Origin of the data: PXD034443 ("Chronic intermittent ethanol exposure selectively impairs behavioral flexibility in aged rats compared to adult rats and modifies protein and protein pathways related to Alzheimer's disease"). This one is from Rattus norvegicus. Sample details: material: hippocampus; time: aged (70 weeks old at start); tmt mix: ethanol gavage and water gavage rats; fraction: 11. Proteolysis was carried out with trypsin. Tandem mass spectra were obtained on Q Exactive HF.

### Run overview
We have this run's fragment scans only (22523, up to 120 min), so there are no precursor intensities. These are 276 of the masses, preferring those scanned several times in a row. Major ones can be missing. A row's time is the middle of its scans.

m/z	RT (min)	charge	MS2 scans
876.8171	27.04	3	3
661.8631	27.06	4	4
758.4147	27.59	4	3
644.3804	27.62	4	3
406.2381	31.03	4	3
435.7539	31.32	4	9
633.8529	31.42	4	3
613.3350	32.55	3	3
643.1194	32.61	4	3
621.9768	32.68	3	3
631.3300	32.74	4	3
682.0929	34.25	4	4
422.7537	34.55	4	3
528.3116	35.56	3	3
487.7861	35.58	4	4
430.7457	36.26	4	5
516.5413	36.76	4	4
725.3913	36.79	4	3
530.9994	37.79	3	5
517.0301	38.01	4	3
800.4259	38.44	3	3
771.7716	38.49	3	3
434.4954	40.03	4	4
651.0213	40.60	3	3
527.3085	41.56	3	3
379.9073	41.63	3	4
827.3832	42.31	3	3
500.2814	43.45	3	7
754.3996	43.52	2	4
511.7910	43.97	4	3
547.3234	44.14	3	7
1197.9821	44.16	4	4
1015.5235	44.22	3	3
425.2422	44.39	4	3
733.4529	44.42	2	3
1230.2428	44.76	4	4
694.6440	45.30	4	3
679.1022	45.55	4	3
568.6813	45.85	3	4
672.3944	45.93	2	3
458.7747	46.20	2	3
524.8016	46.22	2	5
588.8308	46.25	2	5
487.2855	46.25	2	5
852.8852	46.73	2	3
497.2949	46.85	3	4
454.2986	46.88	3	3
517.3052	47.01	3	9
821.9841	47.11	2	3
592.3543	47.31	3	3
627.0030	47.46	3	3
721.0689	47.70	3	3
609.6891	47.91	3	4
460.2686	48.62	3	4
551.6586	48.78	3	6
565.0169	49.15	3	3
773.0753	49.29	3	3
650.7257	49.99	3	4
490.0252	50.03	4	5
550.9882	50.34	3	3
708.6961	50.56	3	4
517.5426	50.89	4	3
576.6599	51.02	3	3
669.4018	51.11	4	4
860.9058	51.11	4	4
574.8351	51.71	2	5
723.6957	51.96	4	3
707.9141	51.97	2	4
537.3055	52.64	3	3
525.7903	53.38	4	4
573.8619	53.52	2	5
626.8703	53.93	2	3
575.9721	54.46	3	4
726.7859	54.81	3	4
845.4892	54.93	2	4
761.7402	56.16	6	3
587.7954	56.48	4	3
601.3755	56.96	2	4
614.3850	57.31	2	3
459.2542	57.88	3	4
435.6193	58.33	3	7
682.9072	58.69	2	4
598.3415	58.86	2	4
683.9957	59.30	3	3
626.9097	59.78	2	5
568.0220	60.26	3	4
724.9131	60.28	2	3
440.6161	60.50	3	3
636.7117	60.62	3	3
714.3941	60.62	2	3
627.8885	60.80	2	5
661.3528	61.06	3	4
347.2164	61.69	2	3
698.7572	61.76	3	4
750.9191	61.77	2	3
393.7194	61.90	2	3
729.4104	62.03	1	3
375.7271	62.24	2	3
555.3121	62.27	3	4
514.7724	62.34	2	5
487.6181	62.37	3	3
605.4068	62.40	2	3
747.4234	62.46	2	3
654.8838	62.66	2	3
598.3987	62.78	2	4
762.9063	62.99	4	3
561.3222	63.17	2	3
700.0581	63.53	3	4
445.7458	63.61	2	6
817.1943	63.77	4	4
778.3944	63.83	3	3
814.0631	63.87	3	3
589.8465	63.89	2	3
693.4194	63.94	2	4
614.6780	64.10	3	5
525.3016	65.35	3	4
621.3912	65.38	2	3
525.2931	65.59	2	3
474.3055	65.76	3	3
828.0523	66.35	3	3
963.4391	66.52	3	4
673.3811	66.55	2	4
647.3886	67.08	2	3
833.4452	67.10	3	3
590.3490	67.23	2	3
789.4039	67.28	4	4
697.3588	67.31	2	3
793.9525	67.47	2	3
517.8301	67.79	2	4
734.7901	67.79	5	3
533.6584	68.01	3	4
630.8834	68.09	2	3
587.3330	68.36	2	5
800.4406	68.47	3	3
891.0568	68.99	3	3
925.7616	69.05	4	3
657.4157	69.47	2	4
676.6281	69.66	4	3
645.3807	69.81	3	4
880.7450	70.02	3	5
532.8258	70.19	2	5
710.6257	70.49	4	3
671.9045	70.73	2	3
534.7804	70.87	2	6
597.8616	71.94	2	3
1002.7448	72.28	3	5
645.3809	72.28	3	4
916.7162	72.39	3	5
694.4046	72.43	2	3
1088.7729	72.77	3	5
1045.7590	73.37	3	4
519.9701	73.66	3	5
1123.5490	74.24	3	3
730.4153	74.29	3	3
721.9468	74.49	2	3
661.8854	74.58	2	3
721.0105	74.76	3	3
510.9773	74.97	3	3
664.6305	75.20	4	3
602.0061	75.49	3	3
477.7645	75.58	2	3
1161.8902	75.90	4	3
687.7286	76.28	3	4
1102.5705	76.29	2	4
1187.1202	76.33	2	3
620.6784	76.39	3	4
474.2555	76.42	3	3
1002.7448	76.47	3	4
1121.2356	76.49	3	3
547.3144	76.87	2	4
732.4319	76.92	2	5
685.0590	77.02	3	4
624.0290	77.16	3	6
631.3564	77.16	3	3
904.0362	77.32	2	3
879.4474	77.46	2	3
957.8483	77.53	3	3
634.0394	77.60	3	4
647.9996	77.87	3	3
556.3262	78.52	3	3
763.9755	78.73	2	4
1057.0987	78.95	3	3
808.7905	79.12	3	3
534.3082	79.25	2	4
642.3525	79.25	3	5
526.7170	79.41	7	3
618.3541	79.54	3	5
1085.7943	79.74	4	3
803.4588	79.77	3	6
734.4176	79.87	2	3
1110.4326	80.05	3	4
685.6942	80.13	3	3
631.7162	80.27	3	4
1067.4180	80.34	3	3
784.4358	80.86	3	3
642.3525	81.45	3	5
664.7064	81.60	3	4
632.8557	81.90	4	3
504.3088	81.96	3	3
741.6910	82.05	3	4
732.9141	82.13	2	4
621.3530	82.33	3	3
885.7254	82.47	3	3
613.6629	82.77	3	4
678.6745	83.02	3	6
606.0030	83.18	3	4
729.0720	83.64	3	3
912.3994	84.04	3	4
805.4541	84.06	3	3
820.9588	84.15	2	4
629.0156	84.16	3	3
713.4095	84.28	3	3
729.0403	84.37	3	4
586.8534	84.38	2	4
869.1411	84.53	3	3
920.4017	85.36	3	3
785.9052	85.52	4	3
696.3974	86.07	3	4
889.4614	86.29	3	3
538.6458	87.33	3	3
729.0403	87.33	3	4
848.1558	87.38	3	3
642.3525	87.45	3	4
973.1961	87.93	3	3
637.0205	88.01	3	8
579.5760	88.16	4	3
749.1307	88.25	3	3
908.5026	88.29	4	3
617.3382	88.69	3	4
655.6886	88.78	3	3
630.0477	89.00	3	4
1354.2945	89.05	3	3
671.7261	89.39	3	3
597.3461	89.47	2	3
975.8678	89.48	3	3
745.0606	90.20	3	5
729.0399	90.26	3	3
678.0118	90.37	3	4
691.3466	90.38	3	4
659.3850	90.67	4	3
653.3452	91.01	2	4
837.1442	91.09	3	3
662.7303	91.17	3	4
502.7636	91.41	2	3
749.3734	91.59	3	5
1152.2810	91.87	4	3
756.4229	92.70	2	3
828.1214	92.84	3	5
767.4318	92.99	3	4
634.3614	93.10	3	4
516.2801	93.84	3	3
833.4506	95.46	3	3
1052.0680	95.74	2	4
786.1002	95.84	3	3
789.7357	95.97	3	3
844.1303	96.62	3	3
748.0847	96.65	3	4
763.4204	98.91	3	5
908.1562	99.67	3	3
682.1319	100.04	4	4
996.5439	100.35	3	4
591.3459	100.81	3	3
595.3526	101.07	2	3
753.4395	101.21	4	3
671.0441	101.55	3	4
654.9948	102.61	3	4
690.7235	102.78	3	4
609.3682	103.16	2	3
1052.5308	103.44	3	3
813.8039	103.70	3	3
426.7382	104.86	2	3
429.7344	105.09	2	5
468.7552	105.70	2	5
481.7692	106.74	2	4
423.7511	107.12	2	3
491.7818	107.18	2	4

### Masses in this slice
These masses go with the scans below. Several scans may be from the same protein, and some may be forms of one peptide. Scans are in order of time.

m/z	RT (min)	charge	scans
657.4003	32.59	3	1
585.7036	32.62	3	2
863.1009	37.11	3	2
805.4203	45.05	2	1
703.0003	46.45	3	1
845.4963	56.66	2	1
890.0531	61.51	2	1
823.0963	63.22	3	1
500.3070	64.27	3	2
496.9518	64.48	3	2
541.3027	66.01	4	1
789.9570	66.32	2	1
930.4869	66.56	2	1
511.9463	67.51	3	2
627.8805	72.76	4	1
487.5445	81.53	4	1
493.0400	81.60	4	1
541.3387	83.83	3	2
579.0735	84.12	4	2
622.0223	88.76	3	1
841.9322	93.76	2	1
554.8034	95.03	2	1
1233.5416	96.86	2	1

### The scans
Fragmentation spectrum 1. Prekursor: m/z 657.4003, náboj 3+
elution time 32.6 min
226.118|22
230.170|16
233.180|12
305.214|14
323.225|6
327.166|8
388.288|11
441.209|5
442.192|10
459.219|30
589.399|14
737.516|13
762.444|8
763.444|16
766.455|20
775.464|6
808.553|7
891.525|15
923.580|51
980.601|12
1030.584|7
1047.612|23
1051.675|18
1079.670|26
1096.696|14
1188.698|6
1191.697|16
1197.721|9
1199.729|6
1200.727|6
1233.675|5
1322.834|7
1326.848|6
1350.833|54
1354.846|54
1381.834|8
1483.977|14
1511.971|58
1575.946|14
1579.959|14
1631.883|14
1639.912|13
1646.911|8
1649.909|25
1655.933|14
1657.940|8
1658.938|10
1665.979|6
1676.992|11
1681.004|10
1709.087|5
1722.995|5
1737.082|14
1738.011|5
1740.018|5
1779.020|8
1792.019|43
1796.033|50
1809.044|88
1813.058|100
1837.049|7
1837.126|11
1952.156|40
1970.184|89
First choice: [+304.2071]-K[+304.2071]ADGVK[+304.2071]PQTN
Confidence in the match: very strong
Source protein: Calcium/calmodulin-dependent protein kinase type II subunit beta (Camk2b, P08413)
Assignments: {"459.219": "y(4)", "891.525": "y(5) +K[+304.2071]", "1047.612": "y(7) +GV", "1233.675": "y(9) +AD", "737.516": "b(1) +[+304.2071]-K[+304.2071]", "808.553": "b(2) +A", "923.580": "b(3) +D", "980.601": "b(4) +G", "1079.670": "b(5) +V", "1511.971": "b(6) +K[+304.2071]", "1737.082": "b(8) +PQ", "441.209": "y(4)-18", "442.192": "y(4)-17", "1030.584": "y(7)-17", "1051.675": "a(5)", "1483.977": "a(6)", "1709.087": "a(8)", "1970.184": "precursor", "327.166": "PQT internal", "589.399": "GVK[+304.2071] internal", "305.214": "whole tag"}

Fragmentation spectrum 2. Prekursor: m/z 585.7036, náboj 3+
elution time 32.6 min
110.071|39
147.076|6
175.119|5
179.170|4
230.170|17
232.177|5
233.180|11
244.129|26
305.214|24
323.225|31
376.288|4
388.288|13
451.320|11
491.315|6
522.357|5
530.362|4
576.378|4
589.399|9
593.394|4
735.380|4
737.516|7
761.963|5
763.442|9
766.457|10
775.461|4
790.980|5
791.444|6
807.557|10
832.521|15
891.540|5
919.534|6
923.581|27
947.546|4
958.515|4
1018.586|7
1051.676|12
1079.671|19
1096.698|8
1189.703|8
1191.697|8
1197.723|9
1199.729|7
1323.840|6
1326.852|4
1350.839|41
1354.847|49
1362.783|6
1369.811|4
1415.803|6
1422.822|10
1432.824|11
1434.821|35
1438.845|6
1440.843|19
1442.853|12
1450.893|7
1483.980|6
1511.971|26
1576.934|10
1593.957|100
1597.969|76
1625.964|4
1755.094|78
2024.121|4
Compared with scan 1, the neutral mass is about 215.09 Da lighter. Recurring here: scan 1's b(1), b(3), b(5) and b(6). Moved by the same mass: that scan's y(4) to 244.129 (y(2) here), y(7) to 832.521 (y(5) here), y(9) to 1018.586 (y(7) here).
First choice: [+304.2071]-K[+304.2071]ADGVK[+304.2071]PQ
Confidence in the match: strong
Source protein: Calcium/calmodulin-dependent protein kinase type II subunit beta (Camk2b, P08413)
Assignments: {"147.076": "y(1) +Q", "244.129": "y(2) +P", "832.521": "y(5) +GVK[+304.2071]", "947.546": "y(6) +D", "1018.586": "y(7) +A", "737.516": "b(1) +[+304.2071]-K[+304.2071]", "923.581": "b(3) +AD", "1079.671": "b(5) +GV", "1511.971": "b(6) +K[+304.2071]", "1051.676": "a(5)", "1483.980": "a(6)", "1755.094": "precursor", "305.214": "whole tag"}

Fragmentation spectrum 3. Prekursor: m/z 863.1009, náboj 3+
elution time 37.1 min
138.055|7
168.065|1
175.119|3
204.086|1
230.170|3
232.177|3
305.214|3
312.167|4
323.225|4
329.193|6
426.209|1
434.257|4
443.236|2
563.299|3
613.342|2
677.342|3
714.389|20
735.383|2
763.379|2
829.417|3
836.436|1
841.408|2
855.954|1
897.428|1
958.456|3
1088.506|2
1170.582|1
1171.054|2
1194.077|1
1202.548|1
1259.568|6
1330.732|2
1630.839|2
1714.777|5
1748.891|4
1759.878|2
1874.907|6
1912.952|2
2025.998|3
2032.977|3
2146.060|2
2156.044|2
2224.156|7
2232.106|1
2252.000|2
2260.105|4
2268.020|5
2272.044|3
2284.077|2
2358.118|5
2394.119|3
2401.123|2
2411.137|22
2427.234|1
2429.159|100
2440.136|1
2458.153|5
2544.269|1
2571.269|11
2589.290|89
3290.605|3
First choice: [+304.2071]-EENYGK[+304.2071]GNEEDTGLNPGR
Confidence in the match: strong
Source protein: Receptor-type tyrosine-protein phosphatase zeta (Ptprz1, Q62656)
Assignments: {"175.119": "y(1) +R", "329.193": "y(3) +PG", "443.236": "y(4) +N", "613.342": "y(6) +GL", "714.389": "y(7) +T", "829.417": "y(8) +D", "958.456": "y(9) +E", "434.257": "b(1) +[+304.2071]-E", "563.299": "b(2) +E", "677.342": "b(3) +N", "897.428": "b(5) +YG", "312.167": "y(3)-17", "426.209": "y(4)-17", "305.214": "whole tag"}

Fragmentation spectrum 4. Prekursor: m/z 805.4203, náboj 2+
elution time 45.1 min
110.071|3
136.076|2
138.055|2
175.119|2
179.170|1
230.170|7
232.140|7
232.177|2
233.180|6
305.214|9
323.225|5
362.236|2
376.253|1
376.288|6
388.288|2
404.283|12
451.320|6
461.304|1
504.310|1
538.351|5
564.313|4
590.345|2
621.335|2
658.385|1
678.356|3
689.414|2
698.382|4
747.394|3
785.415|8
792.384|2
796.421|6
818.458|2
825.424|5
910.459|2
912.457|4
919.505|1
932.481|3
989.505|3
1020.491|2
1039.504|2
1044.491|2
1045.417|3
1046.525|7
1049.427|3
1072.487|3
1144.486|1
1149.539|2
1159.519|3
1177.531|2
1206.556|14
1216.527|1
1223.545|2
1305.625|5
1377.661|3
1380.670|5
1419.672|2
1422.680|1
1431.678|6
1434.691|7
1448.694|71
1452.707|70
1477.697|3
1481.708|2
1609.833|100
First choice: [+304.2071]-VC[+57.0215]GGFSC[+57.0215]SK[+304.2071]
Confidence in the match: very strong
Source protein: Tetraspanin-13 (Tspan13, Q5FVL6)
Assignments: {"451.320": "y(1) +K[+304.2071]", "538.351": "y(2) +S", "698.382": "y(3) +C[+57.0215]", "785.415": "y(4) +S", "932.481": "y(5) +F", "989.505": "y(6) +G", "1046.525": "y(7) +G", "1206.556": "y(8) +C[+57.0215]", "404.283": "b(1) +[+304.2071]-V", "564.313": "b(2) +C[+57.0215]", "621.335": "b(3) +G", "678.356": "b(4) +G", "825.424": "b(5) +F", "912.457": "b(6) +S", "1072.487": "b(7) +C[+57.0215]", "1159.519": "b(8) +S", "376.288": "a(1)", "1044.491": "a(7)", "796.421": "precursor-18^2", "1609.833": "precursor", "305.214": "whole tag"}

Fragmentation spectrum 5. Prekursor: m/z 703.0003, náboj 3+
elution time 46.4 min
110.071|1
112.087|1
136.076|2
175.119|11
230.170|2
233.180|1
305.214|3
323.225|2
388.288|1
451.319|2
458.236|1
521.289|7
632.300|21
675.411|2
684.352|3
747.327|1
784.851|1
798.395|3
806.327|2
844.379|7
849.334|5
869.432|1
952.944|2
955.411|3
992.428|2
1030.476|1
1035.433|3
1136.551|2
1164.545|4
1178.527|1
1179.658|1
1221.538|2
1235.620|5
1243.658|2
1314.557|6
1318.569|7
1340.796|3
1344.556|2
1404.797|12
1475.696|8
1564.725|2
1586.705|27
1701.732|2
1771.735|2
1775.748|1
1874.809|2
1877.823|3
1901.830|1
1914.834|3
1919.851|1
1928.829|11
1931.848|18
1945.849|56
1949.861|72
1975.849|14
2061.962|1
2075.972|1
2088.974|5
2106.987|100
First choice: no reliable match

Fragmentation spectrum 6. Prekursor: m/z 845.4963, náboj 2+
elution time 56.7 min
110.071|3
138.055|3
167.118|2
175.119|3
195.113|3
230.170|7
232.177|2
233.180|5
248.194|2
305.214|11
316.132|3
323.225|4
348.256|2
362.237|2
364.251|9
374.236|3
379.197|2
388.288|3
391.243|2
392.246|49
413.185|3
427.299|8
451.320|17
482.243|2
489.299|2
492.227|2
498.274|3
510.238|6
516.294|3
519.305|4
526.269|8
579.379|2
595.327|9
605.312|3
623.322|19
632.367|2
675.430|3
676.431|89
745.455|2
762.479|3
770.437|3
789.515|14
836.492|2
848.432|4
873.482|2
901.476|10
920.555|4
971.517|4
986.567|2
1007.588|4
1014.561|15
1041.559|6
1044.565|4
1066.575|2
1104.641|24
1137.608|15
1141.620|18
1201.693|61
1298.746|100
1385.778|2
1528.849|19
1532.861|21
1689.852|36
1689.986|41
First choice: [+304.2071]-SPPPSMLPQK[+304.2071]
Confidence in the match: very strong
Source protein: Receptor-type tyrosine-protein phosphatase zeta (Ptprz1, Q62656)
Assignments: {"451.320": "y(1) +K[+304.2071]", "579.379": "y(2) +Q", "676.431": "y(3) +P", "789.515": "y(4) +L", "920.555": "y(5) +M", "1007.588": "y(6) +S", "1104.641": "y(7) +P", "1201.693": "y(8) +P", "1298.746": "y(9) +P", "392.246": "b(1) +[+304.2071]-S", "489.299": "b(2) +P", "770.437": "b(5) +PPS", "901.476": "b(6) +M", "1014.561": "b(7) +L", "364.251": "a(1)", "873.482": "a(6)", "986.567": "a(7)", "836.492": "precursor-18^2", "1689.986": "precursor", "167.118": "PP-28 internal", "195.113": "PP internal", "316.132": "PSM internal", "379.197": "PPPS internal", "413.185": "PPSM internal", "510.238": "PPPSM internal", "526.269": "PPSML internal", "623.322": "PPPSML internal", "305.214": "whole tag"}

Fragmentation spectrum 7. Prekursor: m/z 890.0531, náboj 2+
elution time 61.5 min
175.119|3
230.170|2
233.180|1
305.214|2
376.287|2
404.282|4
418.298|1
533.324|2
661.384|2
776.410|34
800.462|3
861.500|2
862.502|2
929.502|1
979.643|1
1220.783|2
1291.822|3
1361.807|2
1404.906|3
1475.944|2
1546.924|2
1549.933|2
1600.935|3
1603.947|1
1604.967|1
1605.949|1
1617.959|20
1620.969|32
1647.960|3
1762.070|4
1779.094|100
First choice: [+304.2071]-LK[+304.2071]ELQAIAER
Confidence in the match: strong
Source protein: Voltage-gated potassium channel subunit beta-2 (Kcnab2, P62483)
Assignments: {"175.119": "y(1) +R", "800.462": "y(7)", "929.502": "y(8) +E", "1361.807": "y(9) +K[+304.2071]", "418.298": "b(1) +[+304.2071]-L", "979.643": "b(3) +K[+304.2071]E", "1220.783": "b(5) +LQ", "1291.822": "b(6) +A", "1404.906": "b(7) +I", "1475.944": "b(8) +A", "1779.094": "precursor", "305.214": "whole tag"}

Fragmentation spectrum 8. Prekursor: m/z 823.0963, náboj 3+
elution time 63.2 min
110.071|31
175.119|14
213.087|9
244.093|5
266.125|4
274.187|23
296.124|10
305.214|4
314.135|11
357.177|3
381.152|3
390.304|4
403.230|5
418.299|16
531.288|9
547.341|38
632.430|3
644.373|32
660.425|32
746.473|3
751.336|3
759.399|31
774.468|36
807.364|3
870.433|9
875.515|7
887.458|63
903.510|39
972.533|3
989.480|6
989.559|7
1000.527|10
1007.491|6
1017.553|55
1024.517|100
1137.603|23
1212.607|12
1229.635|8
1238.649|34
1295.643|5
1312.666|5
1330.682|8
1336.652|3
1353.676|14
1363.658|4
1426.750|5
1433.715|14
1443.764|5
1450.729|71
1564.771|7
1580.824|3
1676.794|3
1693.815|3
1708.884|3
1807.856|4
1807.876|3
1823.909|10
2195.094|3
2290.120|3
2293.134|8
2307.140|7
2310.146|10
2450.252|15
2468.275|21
First choice: [+304.2071]-LELNENPDTLHQDIQEVR
Confidence in the match: very strong
Source protein: Clavesin-2 (Clvs2, A6JUQ6)
Assignments: {"175.119": "y(1) +R", "274.187": "y(2) +V", "403.230": "y(3) +E", "531.288": "y(4) +Q", "644.373": "y(5) +I", "759.399": "y(6) +D", "887.458": "y(7) +Q", "1024.517": "y(8) +H", "1137.603": "y(9) +L", "1238.649": "y(10) +T", "1353.676": "y(11) +D", "1450.729": "y(12) +P", "1564.771": "y(13) +N", "1693.815": "y(14) +E", "1807.856": "y(15) +N", "418.299": "b(1) +[+304.2071]-L", "547.341": "b(2) +E", "660.425": "b(3) +L", "774.468": "b(4) +N", "903.510": "b(5) +E", "1017.553": "b(6) +N", "1229.635": "b(8) +PD", "1330.682": "b(9) +T", "1443.764": "b(10) +L", "1580.824": "b(11) +H", "1708.884": "b(12) +Q", "1823.909": "b(13) +D", "870.433": "y(7)-17", "1007.491": "y(8)-17", "1336.652": "y(11)-17", "1676.794": "y(14)-17", "1000.527": "b(6)-17", "1212.607": "b(8)-17", "1312.666": "b(9)-18", "1426.750": "b(10)-17", "390.304": "a(1)", "632.430": "a(3)", "746.473": "a(4)", "875.515": "a(5)", "989.559": "a(6)", "213.087": "PD internal", "244.093": "NE internal", "266.125": "HQ internal", "296.124": "PDT-18 internal", "314.135": "PDT internal", "357.177": "ELN internal", "381.152": "HQD internal", "110.071": "H immonium", "305.214": "whole tag"}

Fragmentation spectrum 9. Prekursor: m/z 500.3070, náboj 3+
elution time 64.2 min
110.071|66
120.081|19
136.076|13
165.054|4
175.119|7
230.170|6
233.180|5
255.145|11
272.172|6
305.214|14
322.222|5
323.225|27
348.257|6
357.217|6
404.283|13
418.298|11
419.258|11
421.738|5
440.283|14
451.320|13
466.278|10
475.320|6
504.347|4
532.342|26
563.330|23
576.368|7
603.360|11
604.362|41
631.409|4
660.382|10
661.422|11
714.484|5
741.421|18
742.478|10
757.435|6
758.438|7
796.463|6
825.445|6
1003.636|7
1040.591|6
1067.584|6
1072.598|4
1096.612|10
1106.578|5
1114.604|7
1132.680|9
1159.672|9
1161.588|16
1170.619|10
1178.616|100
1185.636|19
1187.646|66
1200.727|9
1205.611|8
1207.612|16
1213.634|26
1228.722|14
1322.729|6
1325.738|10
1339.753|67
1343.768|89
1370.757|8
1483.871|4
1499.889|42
First choice: [+304.2071]-NLPLPPPPPPR
Confidence in the match: strong
Source protein: Heterogeneous nuclear ribonucleoprotein K (Hnrnpk, P61980)
Assignments: {"175.119": "y(1) +R", "272.172": "y(2) +P", "466.278": "y(4) +PP", "563.330": "y(5) +P", "660.382": "y(6) +P", "757.435": "y(7) +P", "419.258": "b(1) +[+304.2071]-N", "532.342": "b(2) +L", "742.478": "b(4) +PL", "255.145": "y(2)-17", "504.347": "a(2)", "714.484": "a(4)", "305.214": "whole tag"}

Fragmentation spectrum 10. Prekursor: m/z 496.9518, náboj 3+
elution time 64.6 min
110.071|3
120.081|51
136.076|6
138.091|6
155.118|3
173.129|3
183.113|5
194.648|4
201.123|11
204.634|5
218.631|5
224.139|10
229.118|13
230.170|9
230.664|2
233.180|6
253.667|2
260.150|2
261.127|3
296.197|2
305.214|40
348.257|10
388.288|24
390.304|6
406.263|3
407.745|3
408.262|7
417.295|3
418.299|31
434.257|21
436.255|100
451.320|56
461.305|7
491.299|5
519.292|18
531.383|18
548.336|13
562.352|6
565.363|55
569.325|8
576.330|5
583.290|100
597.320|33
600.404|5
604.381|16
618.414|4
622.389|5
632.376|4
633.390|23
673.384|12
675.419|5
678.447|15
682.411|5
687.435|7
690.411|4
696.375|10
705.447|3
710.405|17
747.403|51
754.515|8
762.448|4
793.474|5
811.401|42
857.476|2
First choice: [+304.2071]-MM[+15.9949]LDLNK[+304.2071]
Confidence in the match: very strong
Source protein: Trifunctional enzyme subunit beta, mitochondrial (Hadhb, Q60587)
Assignments: {"451.320": "y(1) +K[+304.2071]", "565.363": "y(2) +N", "678.447": "y(3) +L", "793.474": "y(4) +D", "436.255": "b(1) +[+304.2071]-M", "583.290": "b(2) +M[+15.9949]", "696.375": "b(3) +L", "811.401": "b(4) +D", "548.336": "y(2)-17", "519.292": "b(2)-64", "632.376": "b(3)-64", "747.403": "b(4)-64", "408.262": "a(1)", "201.123": "LD-28 internal", "229.118": "LD internal", "261.127": "M[+15.9949]L internal", "305.214": "whole tag"}

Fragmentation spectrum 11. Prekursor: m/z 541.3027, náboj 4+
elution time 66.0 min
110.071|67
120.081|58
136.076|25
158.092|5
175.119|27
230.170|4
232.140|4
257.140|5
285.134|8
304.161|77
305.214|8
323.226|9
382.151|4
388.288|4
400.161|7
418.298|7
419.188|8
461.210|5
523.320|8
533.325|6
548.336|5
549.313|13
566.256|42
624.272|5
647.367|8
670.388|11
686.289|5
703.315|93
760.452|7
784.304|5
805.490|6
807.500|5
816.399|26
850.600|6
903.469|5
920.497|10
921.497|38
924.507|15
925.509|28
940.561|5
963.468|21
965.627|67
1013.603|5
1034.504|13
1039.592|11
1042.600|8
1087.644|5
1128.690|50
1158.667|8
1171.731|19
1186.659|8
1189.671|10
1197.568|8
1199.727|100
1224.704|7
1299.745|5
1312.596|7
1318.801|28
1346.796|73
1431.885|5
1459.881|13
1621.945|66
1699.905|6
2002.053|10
First choice: [+304.2071]-LK[+304.2071]DYAFIHFDER
Confidence in the match: very strong
Source protein: Heterogeneous nuclear ribonucleoprotein Q (Syncrip, M0R735)
Assignments: {"175.119": "y(1) +R", "304.161": "y(2) +E", "419.188": "y(3) +D", "566.256": "y(4) +F", "703.315": "y(5) +H", "816.399": "y(6) +I", "963.468": "y(7) +F", "1034.504": "y(8) +A", "1197.568": "y(9) +Y", "1312.596": "y(10) +D", "418.298": "b(1) +[+304.2071]-L", "850.600": "b(2) +K[+304.2071]", "965.627": "b(3) +D", "1128.690": "b(4) +Y", "1199.727": "b(5) +A", "1346.796": "b(6) +F", "1459.881": "b(7) +I", "158.092": "y(1)-17", "686.289": "y(5)-17", "1171.731": "a(5)", "1318.801": "a(6)", "1431.885": "a(7)", "257.140": "HF-28 internal", "285.134": "HF internal", "400.161": "HFD internal", "548.336": "K[+304.2071]D internal", "110.071": "H immonium", "120.081": "F immonium", "136.076": "Y immonium", "305.214": "whole tag"}

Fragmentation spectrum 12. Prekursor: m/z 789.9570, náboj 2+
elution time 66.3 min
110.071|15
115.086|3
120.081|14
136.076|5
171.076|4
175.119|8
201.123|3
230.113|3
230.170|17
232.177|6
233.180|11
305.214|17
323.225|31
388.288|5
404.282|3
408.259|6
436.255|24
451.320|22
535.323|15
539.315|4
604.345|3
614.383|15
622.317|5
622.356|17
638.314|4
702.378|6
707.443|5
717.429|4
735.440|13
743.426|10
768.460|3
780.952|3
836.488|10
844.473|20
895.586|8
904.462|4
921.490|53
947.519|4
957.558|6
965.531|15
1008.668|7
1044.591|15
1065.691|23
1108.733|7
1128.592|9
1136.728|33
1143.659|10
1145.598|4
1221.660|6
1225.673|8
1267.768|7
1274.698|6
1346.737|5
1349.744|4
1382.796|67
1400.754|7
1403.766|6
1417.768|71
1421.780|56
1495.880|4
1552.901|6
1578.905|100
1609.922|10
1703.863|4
First choice: [+304.2071]-MVSITEYK[+304.2071]
Confidence in the match: very strong
Source protein: Receptor-type tyrosine-protein phosphatase zeta (Ptprz1, Q62656)
Assignments: {"451.320": "y(1) +K[+304.2071]", "614.383": "y(2) +Y", "743.426": "y(3) +E", "844.473": "y(4) +T", "957.558": "y(5) +I", "1044.591": "y(6) +S", "1143.659": "y(7) +V", "436.255": "b(1) +[+304.2071]-M", "535.323": "b(2) +V", "622.356": "b(3) +S", "735.440": "b(4) +I", "836.488": "b(5) +T", "965.531": "b(6) +E", "1128.592": "b(7) +Y", "604.345": "b(3)-18", "717.429": "b(4)-18", "947.519": "b(6)-18", "408.259": "a(1)", "707.443": "a(4)", "780.952": "precursor-18^2", "1578.905": "precursor", "136.076": "Y immonium", "305.214": "whole tag"}

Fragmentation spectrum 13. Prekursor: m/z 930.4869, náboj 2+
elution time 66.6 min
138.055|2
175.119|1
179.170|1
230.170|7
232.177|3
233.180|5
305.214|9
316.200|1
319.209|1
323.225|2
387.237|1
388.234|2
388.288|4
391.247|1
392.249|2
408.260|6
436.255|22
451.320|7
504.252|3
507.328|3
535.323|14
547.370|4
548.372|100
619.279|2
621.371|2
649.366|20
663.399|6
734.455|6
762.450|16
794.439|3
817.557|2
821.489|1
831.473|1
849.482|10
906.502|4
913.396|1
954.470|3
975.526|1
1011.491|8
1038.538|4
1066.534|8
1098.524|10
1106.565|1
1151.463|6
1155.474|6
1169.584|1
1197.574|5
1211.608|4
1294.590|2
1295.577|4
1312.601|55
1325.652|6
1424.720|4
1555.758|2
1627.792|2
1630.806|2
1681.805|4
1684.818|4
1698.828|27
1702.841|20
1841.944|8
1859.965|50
First choice: [+304.2071]-MVNLSGC[+57.0215]MDPK[+304.2071]
Confidence in the match: very strong
Source protein: Ubiquitin-like modifier-activating enzyme ATG7 (Atg7, Q641Y5)
Assignments: {"451.320": "y(1) +K[+304.2071]", "548.372": "y(2) +P", "663.399": "y(3) +D", "794.439": "y(4) +M", "954.470": "y(5) +C[+57.0215]", "1011.491": "y(6) +G", "1098.524": "y(7) +S", "1211.608": "y(8) +L", "1325.652": "y(9) +N", "1424.720": "y(10) +V", "436.255": "b(1) +[+304.2071]-M", "535.323": "b(2) +V", "649.366": "b(3) +N", "762.450": "b(4) +L", "849.482": "b(5) +S", "906.502": "b(6) +G", "1066.534": "b(7) +C[+57.0215]", "1197.574": "b(8) +M", "1312.601": "b(9) +D", "831.473": "b(5)-18", "1294.590": "b(9)-18", "1295.577": "b(9)-17", "408.260": "a(1)", "507.328": "a(2)", "621.371": "a(3)", "734.455": "a(4)", "821.489": "a(5)", "1038.538": "a(7)", "1169.584": "a(8)", "1859.965": "precursor", "305.214": "whole tag"}

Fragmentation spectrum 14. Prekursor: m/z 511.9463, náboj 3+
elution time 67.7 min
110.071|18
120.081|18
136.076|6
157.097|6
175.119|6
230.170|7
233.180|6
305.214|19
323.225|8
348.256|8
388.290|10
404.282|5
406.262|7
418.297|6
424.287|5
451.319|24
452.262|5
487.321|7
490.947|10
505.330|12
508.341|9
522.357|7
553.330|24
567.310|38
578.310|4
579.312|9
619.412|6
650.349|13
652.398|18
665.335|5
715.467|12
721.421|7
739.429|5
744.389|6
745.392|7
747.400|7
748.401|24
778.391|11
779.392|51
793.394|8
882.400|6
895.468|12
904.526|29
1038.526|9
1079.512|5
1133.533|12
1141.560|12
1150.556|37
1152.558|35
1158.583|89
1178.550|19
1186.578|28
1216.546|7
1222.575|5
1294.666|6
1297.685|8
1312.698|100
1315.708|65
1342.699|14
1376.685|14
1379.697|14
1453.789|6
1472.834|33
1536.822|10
First choice: no reliable match

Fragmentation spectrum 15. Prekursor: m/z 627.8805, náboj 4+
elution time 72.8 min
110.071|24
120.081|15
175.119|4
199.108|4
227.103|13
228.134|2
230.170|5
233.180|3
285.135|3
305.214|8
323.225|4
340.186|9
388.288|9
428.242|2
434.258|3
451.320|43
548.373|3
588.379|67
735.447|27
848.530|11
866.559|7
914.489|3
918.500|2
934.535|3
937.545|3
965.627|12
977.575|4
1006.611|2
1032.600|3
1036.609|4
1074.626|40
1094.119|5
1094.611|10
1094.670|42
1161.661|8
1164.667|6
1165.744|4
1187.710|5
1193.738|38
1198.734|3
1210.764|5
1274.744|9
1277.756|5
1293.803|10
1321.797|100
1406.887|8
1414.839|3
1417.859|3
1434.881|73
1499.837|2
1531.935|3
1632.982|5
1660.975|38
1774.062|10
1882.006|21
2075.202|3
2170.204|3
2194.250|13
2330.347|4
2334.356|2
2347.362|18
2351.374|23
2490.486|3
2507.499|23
First choice: [+304.2071]-EK[+304.2071]VEVQLPELFHK[+304.2071]
Confidence in the match: very strong
Source protein: Voltage-gated potassium channel subunit beta-2 (Kcnab2, P62483)
Assignments: {"451.320": "y(1) +K[+304.2071]", "588.379": "y(2) +H", "735.447": "y(3) +F", "848.530": "y(4) +L", "977.575": "y(5) +E", "1074.626": "y(6) +P", "1187.710": "y(7) +L", "1414.839": "y(9) +VQ", "434.258": "b(1) +[+304.2071]-E", "866.559": "b(2) +K[+304.2071]", "965.627": "b(3) +V", "1094.670": "b(4) +E", "1193.738": "b(5) +V", "1321.797": "b(6) +Q", "1434.881": "b(7) +L", "1531.935": "b(8) +P", "1660.975": "b(9) +E", "1774.062": "b(10) +L", "1417.859": "b(7)-17", "1165.744": "a(5)", "1293.803": "a(6)", "1406.887": "a(7)", "1632.982": "a(9)", "199.108": "PE-28 internal", "227.103": "PE internal", "228.134": "VQ internal", "285.135": "FH internal", "340.186": "LPE internal", "110.071": "H immonium", "120.081": "F immonium", "305.214": "whole tag"}

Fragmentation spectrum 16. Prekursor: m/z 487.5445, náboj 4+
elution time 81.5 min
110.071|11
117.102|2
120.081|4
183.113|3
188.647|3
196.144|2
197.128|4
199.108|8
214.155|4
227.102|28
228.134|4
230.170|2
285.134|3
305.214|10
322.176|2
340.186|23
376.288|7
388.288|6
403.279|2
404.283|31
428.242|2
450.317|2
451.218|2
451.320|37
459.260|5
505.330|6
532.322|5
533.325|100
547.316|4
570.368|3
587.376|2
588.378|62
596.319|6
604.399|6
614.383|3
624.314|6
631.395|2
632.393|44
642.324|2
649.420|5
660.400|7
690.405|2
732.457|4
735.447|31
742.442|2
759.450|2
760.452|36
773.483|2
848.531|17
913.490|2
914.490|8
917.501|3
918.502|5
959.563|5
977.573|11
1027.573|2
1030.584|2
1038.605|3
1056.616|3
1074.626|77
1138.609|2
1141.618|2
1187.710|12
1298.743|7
Relative to scan 15, this peptide measures about 561.34 Da lighter. Recurring here: scan 15's y(1), y(2), y(3), y(4), y(5), y(6) and y(7). Shifted by that mass: that scan's b(3) to 404.283 (b(1) here), b(4) to 533.325 (b(2) here), b(5) to 632.393 (b(3) here), b(6) to 760.452 (b(4) here).
First choice: [+304.2071]-VEVQLPELFHK[+304.2071]
Confidence in the match: very strong
Source protein: Voltage-gated potassium channel subunit beta-2 (Kcnab2, P62483)
Assignments: {"451.320": "y(1) +K[+304.2071]", "588.378": "y(2) +H", "735.447": "y(3) +F", "848.531": "y(4) +L", "977.573": "y(5) +E", "1074.626": "y(6) +P", "1187.710": "y(7) +L", "404.283": "b(1) +[+304.2071]-V", "533.325": "b(2) +E", "632.393": "b(3) +V", "760.452": "b(4) +Q", "570.368": "y(2)-18", "959.563": "y(5)-18", "1056.616": "y(6)-18", "1298.743": "y(8)-17", "614.383": "b(3)-18", "742.442": "b(4)-18", "376.288": "a(1)", "505.330": "a(2)", "604.399": "a(3)", "732.457": "a(4)", "199.108": "PE-28 internal", "227.102": "PE internal", "228.134": "VQ internal", "285.134": "FH internal", "322.176": "LPE-18 internal", "340.186": "LPE internal", "624.314": "PELFH internal", "110.071": "H immonium", "120.081": "F immonium", "305.214": "whole tag"}

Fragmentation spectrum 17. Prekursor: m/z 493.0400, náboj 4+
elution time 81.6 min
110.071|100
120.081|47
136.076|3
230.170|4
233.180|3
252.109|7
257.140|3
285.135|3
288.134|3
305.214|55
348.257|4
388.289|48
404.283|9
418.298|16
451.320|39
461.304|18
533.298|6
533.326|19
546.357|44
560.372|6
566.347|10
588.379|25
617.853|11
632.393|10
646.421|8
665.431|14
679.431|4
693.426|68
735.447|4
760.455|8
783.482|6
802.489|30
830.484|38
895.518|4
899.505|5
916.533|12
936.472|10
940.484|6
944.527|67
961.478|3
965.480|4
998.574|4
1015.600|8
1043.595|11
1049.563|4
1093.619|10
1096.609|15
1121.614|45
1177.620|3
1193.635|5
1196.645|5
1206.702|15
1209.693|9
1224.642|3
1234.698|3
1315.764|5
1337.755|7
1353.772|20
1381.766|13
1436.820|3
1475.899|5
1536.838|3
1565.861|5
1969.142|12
Against scan 16, the neutral mass is about 21.98 Da heavier. Recurring here: scan 16's b(1), b(2), b(3), b(4), y(1), y(2) and y(3). Moved by the same mass: scan 16's y(6) to 1096.609, y(7) to 1209.693.
First choice: [+304.2071]-VEVQLPELFHK[+304.2071] and a sodium ion in place of a proton (+21.982 Da), position not fixed by the fragments
Confidence in the match: strong
Source protein: Voltage-gated potassium channel subunit beta-2 (Kcnab2, P62483)
Assignments: {"451.320": "y(1) +K[+304.2071]", "588.379": "y(2) +H", "735.447": "y(3) +F", "1096.609": "y(6) +PE[+21.9819]L", "1209.693": "y(7) +L", "1337.755": "y(8) +Q", "1436.820": "y(9) +V", "1565.861": "y(10) +E", "404.283": "b(1) +[+304.2071]-V", "533.326": "b(2) +E", "632.393": "b(3) +V", "760.455": "b(4) +Q", "1121.614": "b(7) +LPE[+21.9819]", "1234.698": "b(8) +L", "1381.766": "b(9) +F", "1093.619": "a(7)", "1206.702": "a(8)", "1353.772": "a(9)", "1969.142": "precursor", "110.071": "H immonium", "120.081": "F immonium", "305.214": "whole tag"}

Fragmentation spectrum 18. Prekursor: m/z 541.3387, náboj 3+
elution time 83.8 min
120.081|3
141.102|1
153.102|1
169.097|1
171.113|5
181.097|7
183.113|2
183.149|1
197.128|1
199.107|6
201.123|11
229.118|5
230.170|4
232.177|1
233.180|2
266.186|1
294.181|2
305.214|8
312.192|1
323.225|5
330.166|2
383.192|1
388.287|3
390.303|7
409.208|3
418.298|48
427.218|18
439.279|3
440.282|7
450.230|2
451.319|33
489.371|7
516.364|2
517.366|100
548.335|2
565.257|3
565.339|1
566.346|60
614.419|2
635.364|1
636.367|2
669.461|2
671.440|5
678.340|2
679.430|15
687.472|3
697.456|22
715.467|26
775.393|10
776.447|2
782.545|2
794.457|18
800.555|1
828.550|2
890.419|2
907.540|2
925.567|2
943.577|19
First choice: [+304.2071]-LVPTLDLDK[+304.2071]
Confidence in the match: very strong
Source protein: Ubiquitin-like modifier-activating enzyme ATG7 (Atg7, Q641Y5)
Assignments: {"451.319": "y(1) +K[+304.2071]", "566.346": "y(2) +D", "679.430": "y(3) +L", "794.457": "y(4) +D", "907.540": "y(5) +L", "418.298": "b(1) +[+304.2071]-L", "517.366": "b(2) +V", "614.419": "b(3) +P", "715.467": "b(4) +T", "828.550": "b(5) +L", "943.577": "b(6) +D", "548.335": "y(2)-18", "776.447": "y(4)-18", "697.456": "b(4)-18", "925.567": "b(6)-18", "390.303": "a(1)", "489.371": "a(2)", "687.472": "a(4)", "800.555": "a(5)", "171.113": "PT-28 internal", "181.097": "PT-18 internal", "197.128": "VP internal", "199.107": "PT internal", "201.123": "LD-28 internal", "229.118": "LD internal", "294.181": "PTL-18 internal", "312.192": "PTL internal", "330.166": "TLD internal", "427.218": "PTLD internal", "305.214": "whole tag"}

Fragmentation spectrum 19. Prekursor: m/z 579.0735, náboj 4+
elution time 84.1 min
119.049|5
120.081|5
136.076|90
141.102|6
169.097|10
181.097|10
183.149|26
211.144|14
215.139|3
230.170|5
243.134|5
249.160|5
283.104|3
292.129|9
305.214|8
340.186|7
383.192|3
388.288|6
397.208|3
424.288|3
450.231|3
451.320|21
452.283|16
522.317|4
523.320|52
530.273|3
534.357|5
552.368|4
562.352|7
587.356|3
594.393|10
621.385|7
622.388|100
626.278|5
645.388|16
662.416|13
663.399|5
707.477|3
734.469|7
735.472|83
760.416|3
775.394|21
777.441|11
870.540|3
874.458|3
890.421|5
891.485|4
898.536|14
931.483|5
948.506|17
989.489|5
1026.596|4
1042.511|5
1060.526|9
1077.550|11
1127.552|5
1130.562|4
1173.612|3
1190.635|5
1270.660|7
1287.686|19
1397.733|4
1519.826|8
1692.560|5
First choice: [+304.2071]-FAVLYQPLEGNDQT[-18.0106]K[+304.2071]
Confidence in the match: moderate
Other candidates: [+304.2071]-FAVLYQPLEGND[-18.0106]QTK[+304.2071], very weak
The site of the modification is ambiguous.
Source protein: Receptor-type tyrosine-protein phosphatase zeta (Ptprz1, Q62656)
Assignments (first sequence): {"451.320": "y(1) +K[+304.2071]", "534.357": "y(2) +T[-18.0106]", "662.416": "y(3) +Q", "777.441": "y(4) +D", "891.485": "y(5) +N", "948.506": "y(6) +G", "1077.550": "y(7) +E", "1190.635": "y(8) +L", "1287.686": "y(9) +P", "452.283": "b(1) +[+304.2071]-F", "523.320": "b(2) +A", "622.388": "b(3) +V", "735.472": "b(4) +L", "898.536": "b(5) +Y", "1026.596": "b(6) +Q", "645.388": "y(3)-17", "760.416": "y(4)-17", "874.458": "y(5)-17", "931.483": "y(6)-17", "1060.526": "y(7)-17", "530.273": "y(7)-18^2", "1173.612": "y(8)-17", "1270.660": "y(9)-17", "1397.733": "y(10)-18", "424.288": "a(1)", "594.393": "a(3)", "707.477": "a(4)", "870.540": "a(5)", "183.149": "PL-28 internal", "211.144": "PL internal", "215.139": "LE-28 internal", "243.134": "LE internal", "292.129": "YQ internal", "340.186": "PLE internal", "397.208": "PLEG internal", "626.278": "PLEGND internal", "120.081": "F immonium", "136.076": "Y immonium", "305.214": "whole tag"}

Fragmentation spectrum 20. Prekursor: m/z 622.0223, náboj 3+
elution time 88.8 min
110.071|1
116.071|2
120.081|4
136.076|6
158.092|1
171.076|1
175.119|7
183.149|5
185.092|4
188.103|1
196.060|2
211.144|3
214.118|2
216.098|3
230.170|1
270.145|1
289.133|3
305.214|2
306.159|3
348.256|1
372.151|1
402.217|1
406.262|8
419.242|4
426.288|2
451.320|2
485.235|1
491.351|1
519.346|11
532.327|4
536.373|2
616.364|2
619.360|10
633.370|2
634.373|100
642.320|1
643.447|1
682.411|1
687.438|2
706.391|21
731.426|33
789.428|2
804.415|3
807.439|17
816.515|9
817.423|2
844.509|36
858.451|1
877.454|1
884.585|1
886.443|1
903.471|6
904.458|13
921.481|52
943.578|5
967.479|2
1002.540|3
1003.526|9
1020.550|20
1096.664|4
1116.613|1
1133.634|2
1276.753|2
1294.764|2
First choice: [+304.2071]-TLDPLVNTSSLIMR
Confidence in the match: very strong
Source protein: Cytosolic carboxypeptidase 1 (Agtpbp1, A6KAI4)
Assignments: {"175.119": "y(1) +R", "306.159": "y(2) +M", "419.242": "y(3) +I", "532.327": "y(4) +L", "619.360": "y(5) +S", "706.391": "y(6) +S", "807.439": "y(7) +T", "921.481": "y(8) +N", "1020.550": "y(9) +V", "1133.634": "y(10) +L", "406.262": "b(1) +[+304.2071]-T", "519.346": "b(2) +L", "634.373": "b(3) +D", "731.426": "b(4) +P", "844.509": "b(5) +L", "943.578": "b(6) +V", "158.092": "y(1)-17", "289.133": "y(2)-17", "402.217": "y(3)-17", "789.428": "y(7)-18", "903.471": "y(8)-18", "904.458": "y(8)-17", "1002.540": "y(9)-18", "1003.526": "y(9)-17", "1116.613": "y(10)-17", "616.364": "b(3)-18", "491.351": "a(2)", "816.515": "a(5)", "183.149": "PL-28 internal", "188.103": "NT-28 internal", "211.144": "PL internal", "214.118": "VN internal", "216.098": "NT internal", "305.214": "whole tag"}

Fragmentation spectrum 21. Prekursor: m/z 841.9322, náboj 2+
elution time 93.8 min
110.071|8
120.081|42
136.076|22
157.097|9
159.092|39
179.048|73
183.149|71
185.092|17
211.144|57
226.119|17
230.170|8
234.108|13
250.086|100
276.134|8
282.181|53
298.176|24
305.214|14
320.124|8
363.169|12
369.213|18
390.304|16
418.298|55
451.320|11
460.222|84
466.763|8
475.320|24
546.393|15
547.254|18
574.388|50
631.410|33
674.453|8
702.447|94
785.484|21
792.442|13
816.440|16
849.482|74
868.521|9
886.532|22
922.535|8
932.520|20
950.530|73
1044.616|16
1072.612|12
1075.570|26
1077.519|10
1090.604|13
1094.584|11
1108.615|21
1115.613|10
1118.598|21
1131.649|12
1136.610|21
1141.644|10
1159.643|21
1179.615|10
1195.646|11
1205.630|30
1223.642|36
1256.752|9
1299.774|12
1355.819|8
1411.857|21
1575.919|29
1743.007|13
First choice: [+304.2071]-IGVGAM[+15.9949]TWSPLAC[+57.0215]
Confidence in the match: very strong
Source protein: Voltage-gated potassium channel subunit beta-2 (Kcnab2, P62483) (or a close relative)
Assignments: {"179.048": "y(1) +C[+57.0215]", "250.086": "y(2) +A", "363.169": "y(3) +L", "460.222": "y(4) +P", "547.254": "y(5) +S", "418.298": "b(1) +[+304.2071]-I", "475.320": "b(2) +G", "574.388": "b(3) +V", "631.410": "b(4) +G", "702.447": "b(5) +A", "849.482": "b(6) +M[+15.9949]", "950.530": "b(7) +T", "1136.610": "b(8) +W", "1223.642": "b(9) +S", "785.484": "b(6)-64", "886.532": "b(7)-64", "932.520": "b(7)-18", "1072.612": "b(8)-64", "1118.598": "b(8)-18", "1159.643": "b(9)-64", "1205.630": "b(9)-18", "390.304": "a(1)", "546.393": "a(3)", "674.453": "a(5)", "922.535": "a(7)", "1108.615": "a(8)", "1195.646": "a(9)", "157.097": "GV internal", "183.149": "PL-28 internal", "185.092": "SP internal", "211.144": "PL internal", "282.181": "PLA internal", "298.176": "SPL internal", "369.213": "SPLA internal", "159.092": "W immonium", "305.214": "whole tag"}

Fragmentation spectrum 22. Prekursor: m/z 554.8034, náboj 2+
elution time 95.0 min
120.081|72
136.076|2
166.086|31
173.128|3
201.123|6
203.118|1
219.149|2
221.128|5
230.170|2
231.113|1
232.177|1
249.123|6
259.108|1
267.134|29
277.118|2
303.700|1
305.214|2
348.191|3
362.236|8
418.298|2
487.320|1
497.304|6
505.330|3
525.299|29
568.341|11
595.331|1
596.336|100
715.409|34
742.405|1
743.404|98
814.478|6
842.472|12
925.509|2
First choice: [+304.2071]-GYAFVTF
Confidence in the match: very strong
Source protein: Heterogeneous nuclear ribonucleoprotein Q (Syncrip, M0R735) (or a close relative)
Assignments: {"166.086": "y(1) +F", "267.134": "y(2) +T", "362.236": "b(1) +[+304.2071]-G", "525.299": "b(2) +Y", "596.336": "b(3) +A", "743.404": "b(4) +F", "842.472": "b(5) +V", "249.123": "y(2)-18", "348.191": "y(3)-18", "925.509": "b(6)-18", "497.304": "a(2)", "568.341": "a(3)", "715.409": "a(4)", "814.478": "a(5)", "173.128": "VT-28 internal", "201.123": "VT internal", "120.081": "F immonium", "136.076": "Y immonium", "305.214": "whole tag"}

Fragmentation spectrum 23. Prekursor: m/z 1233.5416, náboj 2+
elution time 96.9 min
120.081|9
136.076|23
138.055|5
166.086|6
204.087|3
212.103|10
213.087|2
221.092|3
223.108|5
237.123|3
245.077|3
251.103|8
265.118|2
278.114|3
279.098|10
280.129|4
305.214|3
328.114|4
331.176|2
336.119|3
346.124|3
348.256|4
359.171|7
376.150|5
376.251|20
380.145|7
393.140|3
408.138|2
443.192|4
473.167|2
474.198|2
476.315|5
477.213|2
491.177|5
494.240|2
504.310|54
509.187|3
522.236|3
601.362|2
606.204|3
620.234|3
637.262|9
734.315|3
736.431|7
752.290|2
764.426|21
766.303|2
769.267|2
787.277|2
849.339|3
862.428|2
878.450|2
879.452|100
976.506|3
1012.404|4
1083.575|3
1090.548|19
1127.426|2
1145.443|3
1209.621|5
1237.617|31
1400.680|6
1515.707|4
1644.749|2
First choice: [+304.2071]-AQPYDPNFYDETYDYGGF
Confidence in the match: very strong
Source protein: Heterogeneous nuclear ribonucleoprotein K (Hnrnpk, P61980)
Assignments: {"166.086": "y(1) +F", "223.108": "y(2) +G", "280.129": "y(3) +G", "443.192": "y(4) +Y", "376.251": "b(1) +[+304.2071]-A", "504.310": "b(2) +Q", "601.362": "b(3) +P", "764.426": "b(4) +Y", "879.452": "b(5) +D", "976.506": "b(6) +P", "1090.548": "b(7) +N", "1237.617": "b(8) +F", "1400.680": "b(9) +Y", "1515.707": "b(10) +D", "1644.749": "b(11) +E", "862.428": "b(5)-17", "348.256": "a(1)", "476.315": "a(2)", "736.431": "a(4)", "1209.621": "a(8)", "212.103": "PN internal", "213.087": "DP internal", "221.092": "YG internal", "237.123": "TY-28 internal", "245.077": "DE internal", "251.103": "YD-28 internal", "265.118": "TY internal", "278.114": "YGG internal", "279.098": "YD internal", "328.114": "DET-18 internal", "336.119": "DYG internal", "346.124": "DET internal", "359.171": "PNF internal", "376.150": "PYD internal", "380.145": "TYD internal", "393.140": "DYGG internal", "408.138": "YDE internal", "474.198": "DPNF internal", "509.187": "YDET internal", "522.236": "PNFY internal", "637.262": "PNFYD internal", "734.315": "PYDPNF internal", "766.303": "PNFYDE internal", "120.081": "F immonium", "136.076": "Y immonium", "305.214": "whole tag"}

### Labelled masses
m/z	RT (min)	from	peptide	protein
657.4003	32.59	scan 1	[+304.2071]-K[+304.2071]ADGVK[+304.2071]PQTN	Camk2b
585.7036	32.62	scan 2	[+304.2071]-K[+304.2071]ADGVK[+304.2071]PQ	Camk2b
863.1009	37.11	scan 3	[+304.2071]-EENYGK[+304.2071]GNEEDTGLNPGR	Ptprz1
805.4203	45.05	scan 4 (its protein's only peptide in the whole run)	[+304.2071]-VC[+57.0215]GGFSC[+57.0215]SK[+304.2071]	Tspan13 (rests on one peptide)
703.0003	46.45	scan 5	unknown	-
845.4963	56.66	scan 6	[+304.2071]-SPPPSMLPQK[+304.2071]	Ptprz1
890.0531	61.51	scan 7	[+304.2071]-LK[+304.2071]ELQAIAER	Kcnab2
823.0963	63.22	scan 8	[+304.2071]-LELNENPDTLHQDIQEVR	Clvs2
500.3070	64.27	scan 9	[+304.2071]-NLPLPPPPPPR	Hnrnpk
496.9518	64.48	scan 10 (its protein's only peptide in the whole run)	[+304.2071]-MM[+15.9949]LDLNK[+304.2071]	Hadhb (rests on one peptide)
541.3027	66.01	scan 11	[+304.2071]-LK[+304.2071]DYAFIHFDER	Syncrip
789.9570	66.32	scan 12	[+304.2071]-MVSITEYK[+304.2071]	Ptprz1
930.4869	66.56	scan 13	[+304.2071]-MVNLSGC[+57.0215]MDPK[+304.2071]	Atg7
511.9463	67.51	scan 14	unknown	-
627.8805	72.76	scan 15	[+304.2071]-EK[+304.2071]VEVQLPELFHK[+304.2071]	Kcnab2
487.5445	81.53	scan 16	[+304.2071]-VEVQLPELFHK[+304.2071]	Kcnab2
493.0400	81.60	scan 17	[+304.2071]-VEVQLPELFHK[+304.2071] plus a sodium ion in place of a proton (+21.982 Da), site not determined	Kcnab2
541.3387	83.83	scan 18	[+304.2071]-LVPTLDLDK[+304.2071]	Atg7
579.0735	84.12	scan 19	[+304.2071]-FAVLYQPLEGNDQT[-18.0106]K[+304.2071] (site uncertain)	Ptprz1
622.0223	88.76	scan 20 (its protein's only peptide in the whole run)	[+304.2071]-TLDPLVNTSSLIMR	Agtpbp1 (rests on one peptide)
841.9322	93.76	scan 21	[+304.2071]-IGVGAM[+15.9949]TWSPLAC[+57.0215]	Kcnab2 (or a close relative)
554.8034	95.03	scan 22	[+304.2071]-GYAFVTF	Syncrip (or a close relative)
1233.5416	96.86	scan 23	[+304.2071]-AQPYDPNFYDETYDYGGF	Hnrnpk

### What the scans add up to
- Scans 1 and 2: 2 peptides of Calcium/calmodulin-dependent protein kinase type II subunit beta (Camk2b, P08413). These scans cover residues 348-357 of its 542 residues.
- Scans 3, 6, 12 and 19: 4 peptides of Receptor-type tyrosine-protein phosphatase zeta (Ptprz1, Q62656). These scans cover residues 346-360, 430-447, 562-569 and 1506-1515 of its 2316 residues.
- Scans 7, 15, 16, 17 and 21: 4 peptides of Voltage-gated potassium channel subunit beta-2 (Kcnab2, P62483). These scans cover residues 223-248 and 289-298 of its 367 residues. 1 of the peptides could also come from a close relative.
- Scans 9 and 23: 2 peptides of Heterogeneous nuclear ribonucleoprotein K (Hnrnpk, P61980). These scans cover residues 222-239 and 306-316 of its 463 residues.
- Scans 11 and 22: 2 peptides of Heterogeneous nuclear ribonucleoprotein Q (Syncrip, M0R735). These scans cover residues 204-210 and 370-381 of its 602 residues. 1 of the peptides could also come from a close relative.
- Scans 13 and 18: 2 peptides of Ubiquitin-like modifier-activating enzyme ATG7 (Atg7, Q641Y5). These scans cover residues 312-322 and 340-348 of its 698 residues.